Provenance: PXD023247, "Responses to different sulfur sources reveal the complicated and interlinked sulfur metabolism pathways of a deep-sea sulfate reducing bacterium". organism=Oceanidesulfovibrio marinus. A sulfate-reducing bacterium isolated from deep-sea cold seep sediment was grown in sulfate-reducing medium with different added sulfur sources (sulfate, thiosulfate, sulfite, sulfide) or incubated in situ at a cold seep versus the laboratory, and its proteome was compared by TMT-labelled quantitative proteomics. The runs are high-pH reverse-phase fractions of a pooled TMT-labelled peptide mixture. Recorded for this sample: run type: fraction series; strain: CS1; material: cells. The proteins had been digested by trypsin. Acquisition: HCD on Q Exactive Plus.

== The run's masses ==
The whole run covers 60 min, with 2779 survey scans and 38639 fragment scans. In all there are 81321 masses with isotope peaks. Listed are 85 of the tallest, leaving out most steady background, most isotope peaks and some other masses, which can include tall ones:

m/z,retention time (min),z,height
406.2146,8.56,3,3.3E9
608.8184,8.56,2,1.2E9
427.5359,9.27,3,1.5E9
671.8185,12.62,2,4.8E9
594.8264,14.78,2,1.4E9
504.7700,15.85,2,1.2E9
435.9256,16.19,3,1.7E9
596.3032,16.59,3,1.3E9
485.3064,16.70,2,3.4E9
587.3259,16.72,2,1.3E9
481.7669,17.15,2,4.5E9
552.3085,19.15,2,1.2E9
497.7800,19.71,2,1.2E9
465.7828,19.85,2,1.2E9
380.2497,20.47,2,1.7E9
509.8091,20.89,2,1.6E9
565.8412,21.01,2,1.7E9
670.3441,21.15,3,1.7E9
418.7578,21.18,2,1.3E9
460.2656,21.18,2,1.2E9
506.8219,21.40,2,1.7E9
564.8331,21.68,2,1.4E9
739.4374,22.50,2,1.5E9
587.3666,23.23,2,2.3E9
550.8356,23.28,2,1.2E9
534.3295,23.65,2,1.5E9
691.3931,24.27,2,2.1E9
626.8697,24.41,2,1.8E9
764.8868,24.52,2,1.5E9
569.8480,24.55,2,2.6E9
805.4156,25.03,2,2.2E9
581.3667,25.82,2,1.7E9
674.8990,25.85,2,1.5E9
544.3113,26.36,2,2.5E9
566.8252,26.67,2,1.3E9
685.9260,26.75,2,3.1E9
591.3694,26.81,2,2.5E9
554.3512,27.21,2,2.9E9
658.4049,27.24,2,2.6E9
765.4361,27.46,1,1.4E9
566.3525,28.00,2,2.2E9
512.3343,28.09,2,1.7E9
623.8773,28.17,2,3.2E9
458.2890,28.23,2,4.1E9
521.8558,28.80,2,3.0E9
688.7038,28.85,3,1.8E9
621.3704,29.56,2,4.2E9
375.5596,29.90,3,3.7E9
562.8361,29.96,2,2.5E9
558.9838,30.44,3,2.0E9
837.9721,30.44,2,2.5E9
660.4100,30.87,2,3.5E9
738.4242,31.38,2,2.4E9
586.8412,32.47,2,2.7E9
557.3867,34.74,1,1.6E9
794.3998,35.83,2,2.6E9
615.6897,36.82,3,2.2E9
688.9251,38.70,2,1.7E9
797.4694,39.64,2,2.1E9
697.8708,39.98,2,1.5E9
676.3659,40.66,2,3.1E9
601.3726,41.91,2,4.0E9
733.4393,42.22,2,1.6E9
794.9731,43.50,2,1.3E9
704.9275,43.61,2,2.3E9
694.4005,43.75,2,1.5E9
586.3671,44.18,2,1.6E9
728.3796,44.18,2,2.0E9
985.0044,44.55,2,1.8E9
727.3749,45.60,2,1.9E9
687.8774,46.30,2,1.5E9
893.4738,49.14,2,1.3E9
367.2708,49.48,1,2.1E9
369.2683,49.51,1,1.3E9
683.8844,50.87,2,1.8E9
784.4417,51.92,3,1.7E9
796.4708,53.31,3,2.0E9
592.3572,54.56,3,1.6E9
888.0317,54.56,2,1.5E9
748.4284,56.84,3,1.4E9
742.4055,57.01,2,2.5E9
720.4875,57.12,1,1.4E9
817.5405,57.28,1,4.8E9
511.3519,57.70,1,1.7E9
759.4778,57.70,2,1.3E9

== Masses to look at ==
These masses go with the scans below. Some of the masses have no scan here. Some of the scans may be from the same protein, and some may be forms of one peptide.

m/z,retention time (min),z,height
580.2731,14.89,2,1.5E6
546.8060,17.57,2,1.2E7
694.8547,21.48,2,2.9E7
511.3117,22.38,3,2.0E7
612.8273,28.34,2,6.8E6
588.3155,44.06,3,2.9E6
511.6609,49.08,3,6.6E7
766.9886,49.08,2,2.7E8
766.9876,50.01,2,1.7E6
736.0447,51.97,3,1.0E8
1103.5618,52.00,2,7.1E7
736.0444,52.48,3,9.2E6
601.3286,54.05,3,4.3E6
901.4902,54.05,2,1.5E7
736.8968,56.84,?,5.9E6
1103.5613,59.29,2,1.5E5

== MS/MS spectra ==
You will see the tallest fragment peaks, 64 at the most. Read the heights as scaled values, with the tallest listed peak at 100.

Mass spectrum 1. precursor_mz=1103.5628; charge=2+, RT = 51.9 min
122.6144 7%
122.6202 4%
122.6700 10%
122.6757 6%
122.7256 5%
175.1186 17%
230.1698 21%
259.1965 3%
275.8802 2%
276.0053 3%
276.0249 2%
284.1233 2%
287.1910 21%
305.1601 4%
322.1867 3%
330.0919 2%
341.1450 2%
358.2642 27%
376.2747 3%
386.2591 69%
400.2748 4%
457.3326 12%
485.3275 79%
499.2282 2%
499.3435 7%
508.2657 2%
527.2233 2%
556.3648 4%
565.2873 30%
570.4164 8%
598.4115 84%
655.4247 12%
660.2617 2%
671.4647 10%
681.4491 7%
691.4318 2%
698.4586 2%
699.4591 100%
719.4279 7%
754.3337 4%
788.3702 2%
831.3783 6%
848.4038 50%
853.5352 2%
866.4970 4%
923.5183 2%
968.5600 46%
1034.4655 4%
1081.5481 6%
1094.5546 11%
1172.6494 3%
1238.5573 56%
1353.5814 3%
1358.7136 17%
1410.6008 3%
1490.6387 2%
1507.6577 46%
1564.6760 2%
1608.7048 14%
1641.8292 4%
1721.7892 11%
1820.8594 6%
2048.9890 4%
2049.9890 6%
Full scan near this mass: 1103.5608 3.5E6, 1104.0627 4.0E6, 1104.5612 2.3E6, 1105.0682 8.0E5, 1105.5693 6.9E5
First choice: [TMT6plex]-GVVLTPGN[Deamidated]GFGEPGEGWFR (confident)
Source protein: Aminotransferase (DQK91_06245, A0A6P1ZI72)
Peak assignments: y1 (175.12), intact tag (230.17), a1 (259.20), int. GEP (284.12), b1 (287.19), y2-NH3 (305.16), y2 (322.19), int. GEPG (341.15), a2 (358.26), b2 (386.26), a3 (457.33), b3 (485.33), y3 (508.27), int. PGEGW (527.22), y4 (565.29), a4 (570.42), b4 (598.41), a5 (671.46), b5-H2O (681.45), b5 (699.46), y14^2+ (754.33), y7-NH3 (831.38), y7 (848.40), b7 (853.54), b8 (968.56), y9 (1034.47), precursor-H2O^2+ (1094.55), b10 (1172.65), y11 (1238.56), y12 (1353.58), b12 (1358.71), y13 (1410.60), y14-NH3 (1490.64), y14 (1507.66), y15 (1608.70), b15 (1641.83), y16 (1721.79), y17 (1820.86)

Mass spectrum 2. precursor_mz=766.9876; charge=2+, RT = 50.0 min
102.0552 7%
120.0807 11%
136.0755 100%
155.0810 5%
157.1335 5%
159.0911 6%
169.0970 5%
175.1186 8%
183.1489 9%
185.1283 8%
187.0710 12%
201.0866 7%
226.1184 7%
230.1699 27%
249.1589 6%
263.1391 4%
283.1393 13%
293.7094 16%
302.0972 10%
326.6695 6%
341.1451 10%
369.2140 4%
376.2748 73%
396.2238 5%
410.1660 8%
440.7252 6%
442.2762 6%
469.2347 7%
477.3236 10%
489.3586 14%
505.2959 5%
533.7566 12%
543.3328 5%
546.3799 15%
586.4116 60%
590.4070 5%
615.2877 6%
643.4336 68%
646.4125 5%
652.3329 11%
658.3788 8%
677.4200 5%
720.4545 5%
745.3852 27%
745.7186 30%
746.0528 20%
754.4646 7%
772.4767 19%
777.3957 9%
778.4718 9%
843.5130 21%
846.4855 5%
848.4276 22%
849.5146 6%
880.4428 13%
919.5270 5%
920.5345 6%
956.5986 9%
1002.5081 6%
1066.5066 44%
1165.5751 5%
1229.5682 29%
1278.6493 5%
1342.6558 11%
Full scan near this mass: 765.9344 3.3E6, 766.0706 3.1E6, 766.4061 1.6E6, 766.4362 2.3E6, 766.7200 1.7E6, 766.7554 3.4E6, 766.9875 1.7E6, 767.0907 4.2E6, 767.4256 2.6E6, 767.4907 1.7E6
First choice: [TMT6plex]-TEIITLIGSK[TMT6plex] (tentative)
Source protein: Aminotransferase (DQK91_06245, A0A6P1ZI72), if the peptide is right
Peak assignments: imm E (102.06), intact tag (230.17), y1 (376.27)

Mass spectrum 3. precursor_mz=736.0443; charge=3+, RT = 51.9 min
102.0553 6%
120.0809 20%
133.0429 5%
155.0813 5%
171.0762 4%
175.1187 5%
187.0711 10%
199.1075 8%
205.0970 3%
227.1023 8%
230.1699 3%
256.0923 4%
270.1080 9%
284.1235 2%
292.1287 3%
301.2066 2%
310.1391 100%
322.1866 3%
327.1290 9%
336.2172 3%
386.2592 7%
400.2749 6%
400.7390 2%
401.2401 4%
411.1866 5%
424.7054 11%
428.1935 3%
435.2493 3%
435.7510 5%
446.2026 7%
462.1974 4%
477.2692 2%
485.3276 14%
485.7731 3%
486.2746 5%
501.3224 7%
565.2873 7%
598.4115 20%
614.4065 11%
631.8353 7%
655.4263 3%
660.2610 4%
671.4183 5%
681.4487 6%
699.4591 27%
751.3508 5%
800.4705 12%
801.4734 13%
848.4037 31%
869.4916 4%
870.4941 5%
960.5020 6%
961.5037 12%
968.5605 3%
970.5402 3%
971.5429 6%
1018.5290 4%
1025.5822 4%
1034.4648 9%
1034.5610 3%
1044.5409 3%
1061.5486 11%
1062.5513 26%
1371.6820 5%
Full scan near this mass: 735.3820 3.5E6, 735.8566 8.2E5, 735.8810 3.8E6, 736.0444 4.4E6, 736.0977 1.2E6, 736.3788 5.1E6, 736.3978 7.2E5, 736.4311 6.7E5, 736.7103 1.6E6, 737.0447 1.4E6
Same neutral mass as scan 1, at another charge and at about the same time. The peaks in common include scan 1's b4, b5, b8, y1, y2, y4, y7 and y9.
First choice: [TMT6plex]-GVVLTPGN[Deamidated]GFGEPGEGWFR (fairly confident)
Source protein: Aminotransferase (DQK91_06245, A0A6P1ZI72)
Peak assignments: imm E (102.06), imm F (120.08), y1 (175.12), intact tag (230.17), int. PGN[Deamidated] (270.11), int. GEP (284.12), y2 (322.19), int. PGN[Deamidated]G (327.13), b2 (386.26), y7^2+ (424.71), b3 (485.33), y4 (565.29), b4 (598.41), b5-H2O (681.45), b5 (699.46), y6 (751.35), y7 (848.40), b8 (968.56), b9 (1025.58), y9 (1034.46)

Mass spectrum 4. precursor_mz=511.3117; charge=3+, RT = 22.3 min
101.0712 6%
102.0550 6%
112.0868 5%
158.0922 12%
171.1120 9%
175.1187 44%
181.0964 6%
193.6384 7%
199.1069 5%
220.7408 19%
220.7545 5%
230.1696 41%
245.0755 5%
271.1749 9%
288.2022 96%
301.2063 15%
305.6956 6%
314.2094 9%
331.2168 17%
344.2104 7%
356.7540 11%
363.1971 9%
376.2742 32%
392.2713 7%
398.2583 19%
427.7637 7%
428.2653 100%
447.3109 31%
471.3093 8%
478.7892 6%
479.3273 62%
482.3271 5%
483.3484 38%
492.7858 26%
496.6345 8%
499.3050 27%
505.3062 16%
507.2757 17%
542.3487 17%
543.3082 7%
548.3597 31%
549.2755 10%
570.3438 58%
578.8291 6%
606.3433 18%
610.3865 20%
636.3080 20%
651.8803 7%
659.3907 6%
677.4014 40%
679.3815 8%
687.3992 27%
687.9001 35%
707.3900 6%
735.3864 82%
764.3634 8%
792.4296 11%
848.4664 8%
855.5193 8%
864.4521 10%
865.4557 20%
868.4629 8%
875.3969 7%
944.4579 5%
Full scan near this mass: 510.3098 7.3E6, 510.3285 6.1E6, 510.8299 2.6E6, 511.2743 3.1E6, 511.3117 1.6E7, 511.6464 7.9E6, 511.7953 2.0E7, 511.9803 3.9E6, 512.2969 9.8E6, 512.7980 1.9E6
First choice: [TMT6plex]-RLQIDETAK[TMT6plex] (confident)
Source protein: TolC family protein (DQK91_01455, A0A6P1ZLE0)
Peak assignments: imm Q (101.07), imm E (102.06), imm R-NH3 (112.09), b1^2+ (193.64), intact tag (230.17), b3-NH3^2+ (305.70), b3^2+ (314.21), y1 (376.27), b5^2+ (428.27), y2 (447.31), b2-NH3 (482.33), b6^2+ (492.79), precursor-H2O^3+ (505.31), b7^2+ (543.31), y3 (548.36), b8^2+ (578.83), b3-NH3 (610.39), y4-H2O (659.39), y4 (677.40), y5 (792.43), b5 (855.52)

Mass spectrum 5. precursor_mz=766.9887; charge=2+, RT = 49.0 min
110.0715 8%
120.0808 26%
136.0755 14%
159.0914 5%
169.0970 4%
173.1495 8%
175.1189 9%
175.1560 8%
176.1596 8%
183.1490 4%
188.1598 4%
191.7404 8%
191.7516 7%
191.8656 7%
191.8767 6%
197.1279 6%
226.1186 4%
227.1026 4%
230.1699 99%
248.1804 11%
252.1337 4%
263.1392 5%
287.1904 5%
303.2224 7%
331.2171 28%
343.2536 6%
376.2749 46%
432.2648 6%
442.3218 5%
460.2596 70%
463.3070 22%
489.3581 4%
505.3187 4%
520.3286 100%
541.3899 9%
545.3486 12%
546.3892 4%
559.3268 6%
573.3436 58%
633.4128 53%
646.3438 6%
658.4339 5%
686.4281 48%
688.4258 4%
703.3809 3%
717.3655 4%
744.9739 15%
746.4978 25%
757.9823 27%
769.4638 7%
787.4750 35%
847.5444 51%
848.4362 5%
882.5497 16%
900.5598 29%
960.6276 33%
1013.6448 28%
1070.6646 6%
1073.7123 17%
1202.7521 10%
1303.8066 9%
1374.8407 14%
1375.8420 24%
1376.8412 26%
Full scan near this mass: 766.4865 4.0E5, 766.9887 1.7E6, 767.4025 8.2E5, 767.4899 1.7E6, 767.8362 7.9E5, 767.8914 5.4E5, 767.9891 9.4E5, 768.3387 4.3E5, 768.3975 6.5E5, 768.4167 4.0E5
First choice: [TMT6plex]-TEIITLIGSK[TMT6plex] (confident)
Source protein: Aminotransferase (DQK91_06245, A0A6P1ZI72)
Peak assignments: intact tag (230.17), a1 (303.22), b1 (331.22), y1 (376.27), a2 (432.26), b2 (460.26), y2 (463.31), y3 (520.33), a3 (545.35), b3 (573.34), y4 (633.41), a4 (658.43), b4 (686.43), y5 (746.50), precursor-H2O^2+ (757.98), b5-H2O (769.46), b5 (787.48), y6 (847.54), b6-H2O (882.55), b6 (900.56), y7 (960.63), b7 (1013.64), b8 (1070.66), y8 (1073.71), y9 (1202.75)

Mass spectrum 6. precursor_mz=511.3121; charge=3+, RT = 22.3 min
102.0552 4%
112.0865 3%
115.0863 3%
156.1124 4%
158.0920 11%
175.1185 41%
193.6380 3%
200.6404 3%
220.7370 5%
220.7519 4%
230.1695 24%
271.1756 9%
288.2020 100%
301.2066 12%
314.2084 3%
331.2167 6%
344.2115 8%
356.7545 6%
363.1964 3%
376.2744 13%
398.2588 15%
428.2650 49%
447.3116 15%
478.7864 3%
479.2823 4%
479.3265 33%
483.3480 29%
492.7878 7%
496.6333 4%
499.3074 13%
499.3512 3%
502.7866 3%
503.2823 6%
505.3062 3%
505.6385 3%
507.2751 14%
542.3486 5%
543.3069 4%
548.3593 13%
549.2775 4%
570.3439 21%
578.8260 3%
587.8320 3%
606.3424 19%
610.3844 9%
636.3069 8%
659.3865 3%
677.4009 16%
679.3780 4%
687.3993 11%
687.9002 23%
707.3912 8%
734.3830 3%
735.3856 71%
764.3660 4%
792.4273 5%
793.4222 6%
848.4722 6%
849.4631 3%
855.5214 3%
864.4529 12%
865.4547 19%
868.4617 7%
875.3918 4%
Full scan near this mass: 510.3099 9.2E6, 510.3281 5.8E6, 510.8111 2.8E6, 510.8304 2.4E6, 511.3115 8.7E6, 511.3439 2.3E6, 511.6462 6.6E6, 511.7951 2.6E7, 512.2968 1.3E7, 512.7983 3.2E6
Same precursor as scan 4 and at about the same time. Shared peaks include scan 4's b6^2+, b7^2+, b8^2+, y1, y2, y3, y4 and y5.
First choice: [TMT6plex]-RLQIDETAK[TMT6plex] (confident)
Source protein: TolC family protein (DQK91_01455, A0A6P1ZLE0)
Peak assignments: imm E (102.06), imm R-NH3 (112.09), b1^2+ (193.64), intact tag (230.17), b3^2+ (314.21), y1 (376.27), b5^2+ (428.27), y2 (447.31), b6^2+ (492.79), b2 (499.35), precursor-H2O^3+ (505.31), precursor-NH3^3+ (505.64), b7^2+ (543.31), y3 (548.36), b8^2+ (578.83), b3-NH3 (610.38), y4-H2O (659.39), y4 (677.40), y5 (792.43), b5 (855.52)

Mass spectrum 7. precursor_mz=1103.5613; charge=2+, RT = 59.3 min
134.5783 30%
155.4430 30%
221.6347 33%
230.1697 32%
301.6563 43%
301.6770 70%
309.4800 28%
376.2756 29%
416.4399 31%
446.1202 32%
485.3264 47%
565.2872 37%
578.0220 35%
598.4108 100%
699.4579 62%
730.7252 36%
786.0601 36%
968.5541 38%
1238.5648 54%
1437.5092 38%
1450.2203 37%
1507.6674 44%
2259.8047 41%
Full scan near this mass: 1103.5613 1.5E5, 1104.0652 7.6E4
The same precursor as scan 1, but 7 min later. The peaks in common include scan 1's b3, b4, b5, b8, y4, y11 and y14.
First choice: [TMT6plex]-GVVLTPGN[Deamidated]GFGEPGEGWFR (leaning)
Source protein: Aminotransferase (DQK91_06245, A0A6P1ZI72), if the peptide is right
Peak assignments: intact tag (230.17), b3 (485.33), y4 (565.29), b4 (598.41), b5 (699.46), b8 (968.55), y11 (1238.56), y14 (1507.67)

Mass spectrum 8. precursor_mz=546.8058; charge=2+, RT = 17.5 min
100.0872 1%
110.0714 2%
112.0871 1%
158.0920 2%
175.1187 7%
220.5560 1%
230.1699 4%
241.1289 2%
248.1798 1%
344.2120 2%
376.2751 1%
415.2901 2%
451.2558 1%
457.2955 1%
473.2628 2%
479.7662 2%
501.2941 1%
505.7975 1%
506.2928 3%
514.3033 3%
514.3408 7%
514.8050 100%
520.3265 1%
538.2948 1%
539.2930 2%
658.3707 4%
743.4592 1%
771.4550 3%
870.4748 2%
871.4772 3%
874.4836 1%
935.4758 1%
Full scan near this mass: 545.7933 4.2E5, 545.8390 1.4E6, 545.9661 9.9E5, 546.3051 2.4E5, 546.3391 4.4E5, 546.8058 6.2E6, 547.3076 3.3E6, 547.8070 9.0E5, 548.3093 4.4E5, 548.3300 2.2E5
First choice: [TMT6plex]-NISNLM[Oxidation]R (fairly confident)
Source protein: TolC family protein (DQK91_01455, A0A6P1ZLE0)
Peak assignments: imm R-NH3 (112.09), y1-NH3 (158.09), y1 (175.12), intact tag (230.17), b1 (344.21), b2 (457.30), precursor-CH4SO^2+ (514.81), precursor-NH3^2+ (538.29), b4 (658.37), a5 (743.46), b5 (771.46)

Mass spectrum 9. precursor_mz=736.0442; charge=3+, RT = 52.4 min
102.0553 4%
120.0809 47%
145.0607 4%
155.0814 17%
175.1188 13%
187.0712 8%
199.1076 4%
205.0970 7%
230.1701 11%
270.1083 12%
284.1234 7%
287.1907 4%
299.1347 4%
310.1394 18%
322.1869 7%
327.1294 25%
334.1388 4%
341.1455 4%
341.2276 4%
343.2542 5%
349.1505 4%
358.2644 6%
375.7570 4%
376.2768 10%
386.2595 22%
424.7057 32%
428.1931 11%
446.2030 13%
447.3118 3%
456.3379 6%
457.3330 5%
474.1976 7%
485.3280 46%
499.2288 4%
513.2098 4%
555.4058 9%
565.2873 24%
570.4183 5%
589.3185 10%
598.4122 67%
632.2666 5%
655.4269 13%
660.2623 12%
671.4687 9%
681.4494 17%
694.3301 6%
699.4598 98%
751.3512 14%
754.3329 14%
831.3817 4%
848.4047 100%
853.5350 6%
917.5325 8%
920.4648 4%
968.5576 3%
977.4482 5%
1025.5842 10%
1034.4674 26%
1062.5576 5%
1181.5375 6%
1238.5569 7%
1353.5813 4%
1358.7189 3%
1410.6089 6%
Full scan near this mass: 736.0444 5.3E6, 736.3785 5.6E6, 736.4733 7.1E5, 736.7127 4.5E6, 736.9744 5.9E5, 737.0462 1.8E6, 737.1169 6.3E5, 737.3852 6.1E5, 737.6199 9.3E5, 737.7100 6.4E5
The same neutral mass as scan 1, in a different charge state. Shared peaks include scan 1's y2, y4, y7, y9, y11, y12, y13 and y14^2+.
First choice: [TMT6plex]-GVVLTPGN[Deamidated]GFGEPGEGWFR (confident)
Source protein: Aminotransferase (DQK91_06245, A0A6P1ZI72)
Peak assignments: imm E (102.06), imm F (120.08), int. PG (155.08), y1 (175.12), int. GE (187.07), int. TP (199.11), int. GF (205.10), intact tag (230.17), int. PGN[Deamidated] (270.11), int. GEP (284.12), b1 (287.19), y2 (322.19), int. PGN[Deamidated]G (327.13), int. FGE (334.14), int. GEPG (341.15), a2 (358.26), b2 (386.26), y7^2+ (424.71), a3 (457.33), int. PGN[Deamidated]GF (474.20), b3 (485.33), y4 (565.29), a4 (570.42), b4 (598.41), a5 (671.47), b5-H2O (681.45), y5 (694.33), b5 (699.46), y6 (751.35), y14^2+ (754.33), y7-NH3 (831.38), y7 (848.40), b7 (853.54), b8 (968.56), y8 (977.45), b9 (1025.58), y9 (1034.47), y10 (1181.54), y11 (1238.56), y12 (1353.58), b12 (1358.72), y13 (1410.61)

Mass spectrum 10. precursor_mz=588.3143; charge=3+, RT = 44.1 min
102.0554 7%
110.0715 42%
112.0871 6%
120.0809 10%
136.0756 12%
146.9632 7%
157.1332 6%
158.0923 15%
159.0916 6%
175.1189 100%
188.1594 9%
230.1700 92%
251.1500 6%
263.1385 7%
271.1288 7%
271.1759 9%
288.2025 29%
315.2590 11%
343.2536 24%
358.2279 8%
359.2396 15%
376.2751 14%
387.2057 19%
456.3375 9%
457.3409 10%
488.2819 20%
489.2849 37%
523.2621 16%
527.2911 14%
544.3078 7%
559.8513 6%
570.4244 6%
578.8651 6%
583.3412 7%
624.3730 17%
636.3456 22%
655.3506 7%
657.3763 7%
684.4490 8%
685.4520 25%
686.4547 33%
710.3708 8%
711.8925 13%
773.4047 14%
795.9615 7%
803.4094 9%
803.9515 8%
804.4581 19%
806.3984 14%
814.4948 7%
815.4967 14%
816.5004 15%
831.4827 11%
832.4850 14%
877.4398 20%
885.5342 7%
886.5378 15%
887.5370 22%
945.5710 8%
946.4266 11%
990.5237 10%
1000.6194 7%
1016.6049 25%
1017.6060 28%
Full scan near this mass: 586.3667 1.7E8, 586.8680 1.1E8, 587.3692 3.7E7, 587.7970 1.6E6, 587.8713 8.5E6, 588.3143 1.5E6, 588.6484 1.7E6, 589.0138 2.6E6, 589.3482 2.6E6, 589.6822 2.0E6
First choice: [TMT6plex]-QWFDAIHLQGYR (confident)
Source protein: Uncharacterized protein (DQK91_08610, A0A6P1ZKN3)
Peak assignments: imm H (110.07), imm R-NH3 (112.09), imm F (120.08), imm Y (136.08), y1-NH3 (158.09), imm W (159.09), y1 (175.12), intact tag (230.17), b1 (358.23), y6^2+ (387.21), y4 (523.26), b2 (544.31), y5 (636.35), y6 (773.40), b4 (806.40), b5 (877.44), b6 (990.52)

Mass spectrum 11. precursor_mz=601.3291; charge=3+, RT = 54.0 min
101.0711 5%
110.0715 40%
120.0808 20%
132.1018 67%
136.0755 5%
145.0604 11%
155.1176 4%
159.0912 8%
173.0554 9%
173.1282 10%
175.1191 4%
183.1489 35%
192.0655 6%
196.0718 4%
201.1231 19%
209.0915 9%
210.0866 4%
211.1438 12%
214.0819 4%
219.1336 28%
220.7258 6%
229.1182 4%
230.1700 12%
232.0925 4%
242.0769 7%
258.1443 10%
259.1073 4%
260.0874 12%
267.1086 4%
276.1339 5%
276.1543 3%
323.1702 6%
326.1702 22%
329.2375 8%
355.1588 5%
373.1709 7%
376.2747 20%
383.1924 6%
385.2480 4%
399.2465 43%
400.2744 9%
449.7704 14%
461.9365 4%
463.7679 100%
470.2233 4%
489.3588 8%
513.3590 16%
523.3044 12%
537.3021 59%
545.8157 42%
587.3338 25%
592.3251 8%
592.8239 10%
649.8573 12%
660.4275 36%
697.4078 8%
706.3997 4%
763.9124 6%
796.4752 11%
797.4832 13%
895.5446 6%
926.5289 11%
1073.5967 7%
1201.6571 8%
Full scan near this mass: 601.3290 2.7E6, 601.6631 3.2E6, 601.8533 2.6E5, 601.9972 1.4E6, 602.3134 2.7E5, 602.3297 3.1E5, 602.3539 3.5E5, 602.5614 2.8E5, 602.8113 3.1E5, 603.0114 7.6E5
First choice: [TMT6plex]-VALFHEFQPIDGSL (confident)
Source protein: Uncharacterized protein (DQK91_08610, A0A6P1ZKN3)
Peak assignments: imm Q (101.07), imm H (110.07), imm F (120.08), y1 (132.10), int. GS (145.06), int. DG (173.06), int. PI-CO (183.15), y2-H2O (201.12), int. PI (211.14), y2 (219.13), int. ID (229.12), intact tag (230.17), int. DGS-H2O (242.08), y3-H2O (258.14), int. DGS (260.09), int. HE (267.11), int. FQ (276.13), y3 (276.15), int. PID (326.17), b1 (329.24), y4-H2O (373.17), int. PIDG (383.19), b5^2+ (399.25), b2 (400.27), b6^2+ (463.77), int. PIDGS (470.22), b3 (513.36), b7^2+ (537.30), b8-H2O^2+ (592.33), b8-NH3^2+ (592.82), b9^2+ (649.86), b4 (660.43), b10^2+ (706.40), b11^2+ (763.91), b5 (797.48), b6 (926.53), b7 (1073.60), b8 (1201.66)

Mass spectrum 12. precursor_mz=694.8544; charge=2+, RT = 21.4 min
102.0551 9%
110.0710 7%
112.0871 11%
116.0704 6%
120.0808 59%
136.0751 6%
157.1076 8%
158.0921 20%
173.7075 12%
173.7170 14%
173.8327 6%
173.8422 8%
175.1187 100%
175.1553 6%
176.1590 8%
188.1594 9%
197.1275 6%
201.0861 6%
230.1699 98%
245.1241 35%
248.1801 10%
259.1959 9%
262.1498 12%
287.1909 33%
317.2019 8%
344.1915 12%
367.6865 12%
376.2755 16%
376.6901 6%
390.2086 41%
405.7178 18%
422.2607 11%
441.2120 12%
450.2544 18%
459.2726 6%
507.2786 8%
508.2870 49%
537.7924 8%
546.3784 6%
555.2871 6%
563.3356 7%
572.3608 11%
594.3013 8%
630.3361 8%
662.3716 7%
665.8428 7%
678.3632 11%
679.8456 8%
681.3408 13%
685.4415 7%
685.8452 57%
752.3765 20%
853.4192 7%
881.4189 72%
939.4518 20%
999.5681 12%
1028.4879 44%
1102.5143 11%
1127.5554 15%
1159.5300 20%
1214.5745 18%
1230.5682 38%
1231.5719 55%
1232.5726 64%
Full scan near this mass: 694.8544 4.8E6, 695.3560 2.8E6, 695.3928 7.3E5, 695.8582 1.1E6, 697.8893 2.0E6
First choice: [TMT6plex]-GYGSSAEFVSR (confident)
Source protein: Aminotransferase (DQK91_06245, A0A6P1ZI72)
Peak assignments: imm E (102.06), imm R-NH3 (112.09), imm F (120.08), imm Y (136.08), y1-H2O (157.11), y1-NH3 (158.09), y1 (175.12), int. AE (201.09), intact tag (230.17), y2-NH3 (245.12), a1 (259.20), y2 (262.15), b1 (287.19), y3-NH3 (344.19), a2 (422.26), b2 (450.25), b3 (507.28), y4 (508.29), b5 (681.34), precursor-H2O^2+ (685.85), b6 (752.38), a7 (853.42), b7 (881.42), y9 (939.45), b8 (1028.49), y10 (1102.51), b9 (1127.56)

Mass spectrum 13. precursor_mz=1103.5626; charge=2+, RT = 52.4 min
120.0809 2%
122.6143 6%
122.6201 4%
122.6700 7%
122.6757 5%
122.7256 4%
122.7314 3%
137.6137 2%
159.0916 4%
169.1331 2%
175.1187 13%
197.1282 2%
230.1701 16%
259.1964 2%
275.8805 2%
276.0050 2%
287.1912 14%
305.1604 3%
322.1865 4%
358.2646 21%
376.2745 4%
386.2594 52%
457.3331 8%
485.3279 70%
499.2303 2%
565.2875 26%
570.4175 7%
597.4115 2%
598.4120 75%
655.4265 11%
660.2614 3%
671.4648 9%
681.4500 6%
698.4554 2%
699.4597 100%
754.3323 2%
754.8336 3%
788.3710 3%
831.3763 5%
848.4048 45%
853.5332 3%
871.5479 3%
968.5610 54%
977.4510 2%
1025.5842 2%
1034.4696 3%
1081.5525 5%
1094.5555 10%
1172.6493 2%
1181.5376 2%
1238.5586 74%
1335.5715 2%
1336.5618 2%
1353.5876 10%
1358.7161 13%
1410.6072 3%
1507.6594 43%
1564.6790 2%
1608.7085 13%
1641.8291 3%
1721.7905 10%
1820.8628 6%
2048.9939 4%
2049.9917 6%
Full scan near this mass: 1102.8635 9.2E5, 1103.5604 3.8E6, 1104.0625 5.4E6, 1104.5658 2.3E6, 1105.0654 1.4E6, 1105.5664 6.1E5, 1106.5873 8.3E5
The same neutral mass as scan 9, at another charge and at about the same time. Recurring here: scan 9's y7, y8, y9, y10, y11, y12, y13 and y14^2+.
First choice: [TMT6plex]-GVVLTPGN[Deamidated]GFGEPGEGWFR (confident)
Source protein: Aminotransferase (DQK91_06245, A0A6P1ZI72)
Peak assignments: imm F (120.08), imm W (159.09), y1 (175.12), intact tag (230.17), a1 (259.20), b1 (287.19), y2-NH3 (305.16), y2 (322.19), a2 (358.26), b2 (386.26), a3 (457.33), b3 (485.33), y4 (565.29), a4 (570.42), b4 (598.41), a5 (671.46), b5-H2O (681.45), b5 (699.46), y14^2+ (754.33), y14^2+ 13C (754.83), y7-NH3 (831.38), y7 (848.40), b7 (853.53), b8 (968.56), y8 (977.45), b9 (1025.58), y9 (1034.47), precursor-H2O^2+ (1094.56), b10 (1172.65), y10 (1181.54), y11 (1238.56), y12-H2O (1335.57), y12-NH3 (1336.56), y12 (1353.59), b12 (1358.72), y13 (1410.61), y14 (1507.66), y15 (1608.71), b15 (1641.83), y16 (1721.79), y17 (1820.86)

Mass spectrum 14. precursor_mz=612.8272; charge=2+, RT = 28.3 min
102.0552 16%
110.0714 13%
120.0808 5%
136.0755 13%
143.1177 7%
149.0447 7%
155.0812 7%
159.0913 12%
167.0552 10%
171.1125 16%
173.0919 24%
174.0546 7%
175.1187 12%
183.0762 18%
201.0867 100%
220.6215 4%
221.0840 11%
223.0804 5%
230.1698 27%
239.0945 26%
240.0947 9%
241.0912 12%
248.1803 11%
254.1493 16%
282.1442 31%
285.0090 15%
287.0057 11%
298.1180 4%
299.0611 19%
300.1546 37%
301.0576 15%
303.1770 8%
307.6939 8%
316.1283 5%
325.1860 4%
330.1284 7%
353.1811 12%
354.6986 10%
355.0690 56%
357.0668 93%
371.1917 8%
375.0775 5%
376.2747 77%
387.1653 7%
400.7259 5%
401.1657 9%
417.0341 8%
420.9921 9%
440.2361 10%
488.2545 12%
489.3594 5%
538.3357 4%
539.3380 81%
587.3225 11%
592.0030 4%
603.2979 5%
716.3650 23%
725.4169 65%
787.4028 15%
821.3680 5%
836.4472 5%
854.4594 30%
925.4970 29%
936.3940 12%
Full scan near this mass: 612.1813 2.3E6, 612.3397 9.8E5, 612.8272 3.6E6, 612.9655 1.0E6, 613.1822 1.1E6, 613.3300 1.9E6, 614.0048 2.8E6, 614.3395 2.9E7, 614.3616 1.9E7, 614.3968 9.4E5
First choice: EAVAEWYK[TMT6plex] (confident)
Source protein: Aminotransferase (DQK91_06245, A0A6P1ZI72)
Peak assignments: a1 (102.06), imm Y (136.08), int. AV-CO (143.12), imm W (159.09), int. AV (171.11), a2 (173.09), b2-H2O (183.08), b2 (201.09), intact tag (230.17), b3-H2O (282.14), int. EW-H2O (298.12), b3 (300.15), int. EW (316.13), b4-H2O (353.18), b4 (371.19), y1 (376.27), int. AEW (387.17), y2 (539.34), y3 (725.42), y4-H2O (836.45), y4 (854.46), y5 (925.50)

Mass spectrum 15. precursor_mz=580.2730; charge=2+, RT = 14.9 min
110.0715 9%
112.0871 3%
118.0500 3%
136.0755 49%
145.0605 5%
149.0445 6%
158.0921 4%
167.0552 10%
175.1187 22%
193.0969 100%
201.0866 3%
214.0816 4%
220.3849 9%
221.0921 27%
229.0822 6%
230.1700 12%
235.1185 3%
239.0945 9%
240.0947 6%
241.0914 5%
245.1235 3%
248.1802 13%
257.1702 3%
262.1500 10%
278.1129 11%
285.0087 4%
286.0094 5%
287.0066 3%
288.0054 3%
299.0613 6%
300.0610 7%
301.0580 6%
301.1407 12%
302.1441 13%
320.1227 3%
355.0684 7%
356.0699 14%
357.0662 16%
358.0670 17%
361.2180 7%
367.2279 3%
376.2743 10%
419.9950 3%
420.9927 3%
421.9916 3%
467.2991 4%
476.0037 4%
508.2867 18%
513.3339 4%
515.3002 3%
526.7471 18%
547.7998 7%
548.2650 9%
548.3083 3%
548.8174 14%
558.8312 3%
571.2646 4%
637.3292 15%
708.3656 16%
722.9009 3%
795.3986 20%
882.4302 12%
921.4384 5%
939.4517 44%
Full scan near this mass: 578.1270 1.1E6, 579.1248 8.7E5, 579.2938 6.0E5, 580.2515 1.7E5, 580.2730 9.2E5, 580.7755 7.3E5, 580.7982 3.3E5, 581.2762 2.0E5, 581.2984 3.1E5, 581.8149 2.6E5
Relative to scan 12, this peptide measures about 229.16 Da lighter. Recurring here: scan 12's y1, y2, y4 and y9. Shifted by that mass: that scan's b2 to 221.09, b3 to 278.11.
First choice: GYGSSAEFVSR (confident)
Source protein: Aminotransferase (DQK91_06245, A0A6P1ZI72)
Peak assignments: imm R-NH3 (112.09), imm Y (136.08), int. GS (145.06), y1-NH3 (158.09), y1 (175.12), a2 (193.10), int. AE (201.09), b2 (221.09), y2-NH3 (245.12), y2 (262.15), b3 (278.11), y3 (361.22), y4 (508.29), precursor-H2O^2+ (571.26), y5 (637.33), y6 (708.37), y7 (795.40), y8 (882.43), y9-H2O (921.44), y9 (939.45)

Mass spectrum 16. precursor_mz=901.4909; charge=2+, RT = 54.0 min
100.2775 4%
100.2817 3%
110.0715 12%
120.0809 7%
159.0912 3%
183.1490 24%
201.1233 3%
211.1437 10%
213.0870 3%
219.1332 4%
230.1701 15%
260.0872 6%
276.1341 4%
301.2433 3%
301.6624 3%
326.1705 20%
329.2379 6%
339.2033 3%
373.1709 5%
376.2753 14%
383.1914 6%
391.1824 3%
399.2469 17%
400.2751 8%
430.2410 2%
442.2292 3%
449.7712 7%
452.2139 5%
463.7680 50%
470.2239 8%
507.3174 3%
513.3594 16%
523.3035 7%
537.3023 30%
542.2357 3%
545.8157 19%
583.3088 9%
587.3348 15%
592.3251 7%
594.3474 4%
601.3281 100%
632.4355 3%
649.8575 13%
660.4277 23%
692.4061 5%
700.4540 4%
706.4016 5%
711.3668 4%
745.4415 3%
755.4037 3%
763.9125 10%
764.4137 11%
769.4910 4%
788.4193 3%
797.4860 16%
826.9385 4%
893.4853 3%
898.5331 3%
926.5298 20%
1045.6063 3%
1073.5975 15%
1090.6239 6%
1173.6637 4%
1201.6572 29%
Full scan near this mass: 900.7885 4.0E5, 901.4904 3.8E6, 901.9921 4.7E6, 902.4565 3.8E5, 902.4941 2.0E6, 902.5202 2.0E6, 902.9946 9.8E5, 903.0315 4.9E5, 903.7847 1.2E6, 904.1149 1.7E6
Same neutral mass as scan 11, at another charge and at about the same time. Shared peaks include scan 11's b6, b7, b7^2+, b8, b9^2+, b10^2+, b11^2+ and y2.
First choice: [TMT6plex]-VALFHEFQPIDGSL (confident)
Source protein: Uncharacterized protein (DQK91_08610, A0A6P1ZKN3)
Peak assignments: imm H (110.07), imm F (120.08), int. PI-CO (183.15), y2-H2O (201.12), int. PI (211.14), y2 (219.13), intact tag (230.17), int. DGS (260.09), int. FQ (276.13), a1 (301.24), int. PID (326.17), b1 (329.24), int. QPI (339.20), y4-H2O (373.17), int. PIDG (383.19), y4 (391.18), b2 (400.28), int. PIDGS (470.22), b3 (513.36), b7^2+ (537.30), int. HEFQ (542.24), y6-H2O (583.31), b8-H2O^2+ (592.33), a4 (632.44), b9^2+ (649.86), b4 (660.43), b10^2+ (706.40), y7-H2O (711.37), b11-NH3^2+ (755.40), b11^2+ (763.91), b11^2+ 13C (764.41), a5 (769.49), b5 (797.49), b13-H2O^2+ (826.94), a6 (898.53), b6 (926.53), a7 (1045.61), b7 (1073.60), a8 (1173.66), b8 (1201.66)

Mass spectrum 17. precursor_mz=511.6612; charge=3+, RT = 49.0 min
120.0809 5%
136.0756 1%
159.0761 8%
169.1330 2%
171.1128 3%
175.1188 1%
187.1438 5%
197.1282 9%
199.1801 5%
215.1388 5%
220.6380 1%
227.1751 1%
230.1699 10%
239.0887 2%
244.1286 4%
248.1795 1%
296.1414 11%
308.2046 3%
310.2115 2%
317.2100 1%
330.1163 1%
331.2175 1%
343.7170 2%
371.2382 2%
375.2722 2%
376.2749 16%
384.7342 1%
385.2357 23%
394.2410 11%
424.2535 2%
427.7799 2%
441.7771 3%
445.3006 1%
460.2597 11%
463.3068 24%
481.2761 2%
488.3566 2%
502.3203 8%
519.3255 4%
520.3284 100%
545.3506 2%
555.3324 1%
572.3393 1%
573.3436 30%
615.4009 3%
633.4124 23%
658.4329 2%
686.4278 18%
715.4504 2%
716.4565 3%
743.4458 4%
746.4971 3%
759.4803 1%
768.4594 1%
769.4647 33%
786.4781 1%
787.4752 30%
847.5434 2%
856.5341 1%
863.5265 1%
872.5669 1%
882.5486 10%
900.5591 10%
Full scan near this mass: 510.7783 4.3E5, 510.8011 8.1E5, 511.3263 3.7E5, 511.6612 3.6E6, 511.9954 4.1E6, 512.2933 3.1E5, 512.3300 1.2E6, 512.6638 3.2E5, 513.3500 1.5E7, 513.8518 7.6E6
Same neutral mass as scan 5, in a different charge state and at about the same time. Recurring here: scan 5's b5, b6, y1, y2, y3, y4, y5 and y6.
First choice: [TMT6plex]-TEIITLIGSK[TMT6plex] (confident)
Source protein: Aminotransferase (DQK91_06245, A0A6P1ZI72)
Peak assignments: int. IG (171.11), int. IT-CO (187.14), int. IT-H2O (197.13), int. II-CO (199.18), int. IT (215.14), int. II (227.18), intact tag (230.17), y4-H2O^2+ (308.20), y4^2+ (317.21), b1 (331.22), y1 (376.27), y2-H2O (445.30), b2 (460.26), y2 (463.31), y3-H2O (502.32), y3 (520.33), a3 (545.35), b3-H2O (555.33), b3 (573.34), y4-H2O (615.40), y4 (633.41), a4 (658.43), b4 (686.43), y5 (746.50), a5 (759.48), b5-H2O (769.46), b5 (787.48), y6 (847.54), a6 (872.57), b6-H2O (882.55), b6 (900.56)

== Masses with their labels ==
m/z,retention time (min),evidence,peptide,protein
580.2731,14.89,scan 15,GYGSSAEFVSR,Aminotransferase (A0A6P1ZI72)
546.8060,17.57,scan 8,[TMT6plex]-NISNLM[Oxidation]R,TolC family protein (A0A6P1ZLE0)
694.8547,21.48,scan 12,[TMT6plex]-GYGSSAEFVSR,Aminotransferase (A0A6P1ZI72)
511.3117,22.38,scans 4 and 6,[TMT6plex]-RLQIDETAK[TMT6plex],TolC family protein (A0A6P1ZLE0)
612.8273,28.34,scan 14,EAVAEWYK[TMT6plex],Aminotransferase (A0A6P1ZI72)
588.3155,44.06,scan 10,[TMT6plex]-QWFDAIHLQGYR,Uncharacterized protein (A0A6P1ZKN3)
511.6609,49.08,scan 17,[TMT6plex]-TEIITLIGSK[TMT6plex],Aminotransferase (A0A6P1ZI72)
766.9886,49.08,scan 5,[TMT6plex]-TEIITLIGSK[TMT6plex],Aminotransferase (A0A6P1ZI72)
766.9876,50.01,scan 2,[TMT6plex]-TEIITLIGSK[TMT6plex] (uncertain),"Aminotransferase (A0A6P1ZI72), if the peptide is right"
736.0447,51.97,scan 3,[TMT6plex]-GVVLTPGN[Deamidated]GFGEPGEGWFR,Aminotransferase (A0A6P1ZI72)
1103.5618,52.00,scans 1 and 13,[TMT6plex]-GVVLTPGN[Deamidated]GFGEPGEGWFR,Aminotransferase (A0A6P1ZI72)
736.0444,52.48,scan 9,[TMT6plex]-GVVLTPGN[Deamidated]GFGEPGEGWFR,Aminotransferase (A0A6P1ZI72)
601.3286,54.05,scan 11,[TMT6plex]-VALFHEFQPIDGSL,Uncharacterized protein (A0A6P1ZKN3)
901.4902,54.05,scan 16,[TMT6plex]-VALFHEFQPIDGSL,Uncharacterized protein (A0A6P1ZKN3)
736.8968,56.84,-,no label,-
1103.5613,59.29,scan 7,[TMT6plex]-GVVLTPGN[Deamidated]GFGEPGEGWFR (uncertain),"Aminotransferase (A0A6P1ZI72), if the peptide is right"

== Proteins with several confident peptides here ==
- Scans 1, 3, 5, 9, 12, 13, 14, 15 and 17: 4 peptides of Aminotransferase (DQK91_06245, A0A6P1ZI72). These scans cover residues 78-85, 97-106, 336-346 and 352-370 of its 390 residues. Scans 2 and 7 may belong here too.
- Scans 4, 6 and 8: 2 peptides of TolC family protein (DQK91_01455, A0A6P1ZLE0). These scans cover residues 182-188 and 428-436 of its 513 residues.
- Scans 10, 11 and 16: 2 peptides of Uncharacterized protein (DQK91_08610, A0A6P1ZKN3). These scans cover residues 28-39 and 41-54 of its 161 residues.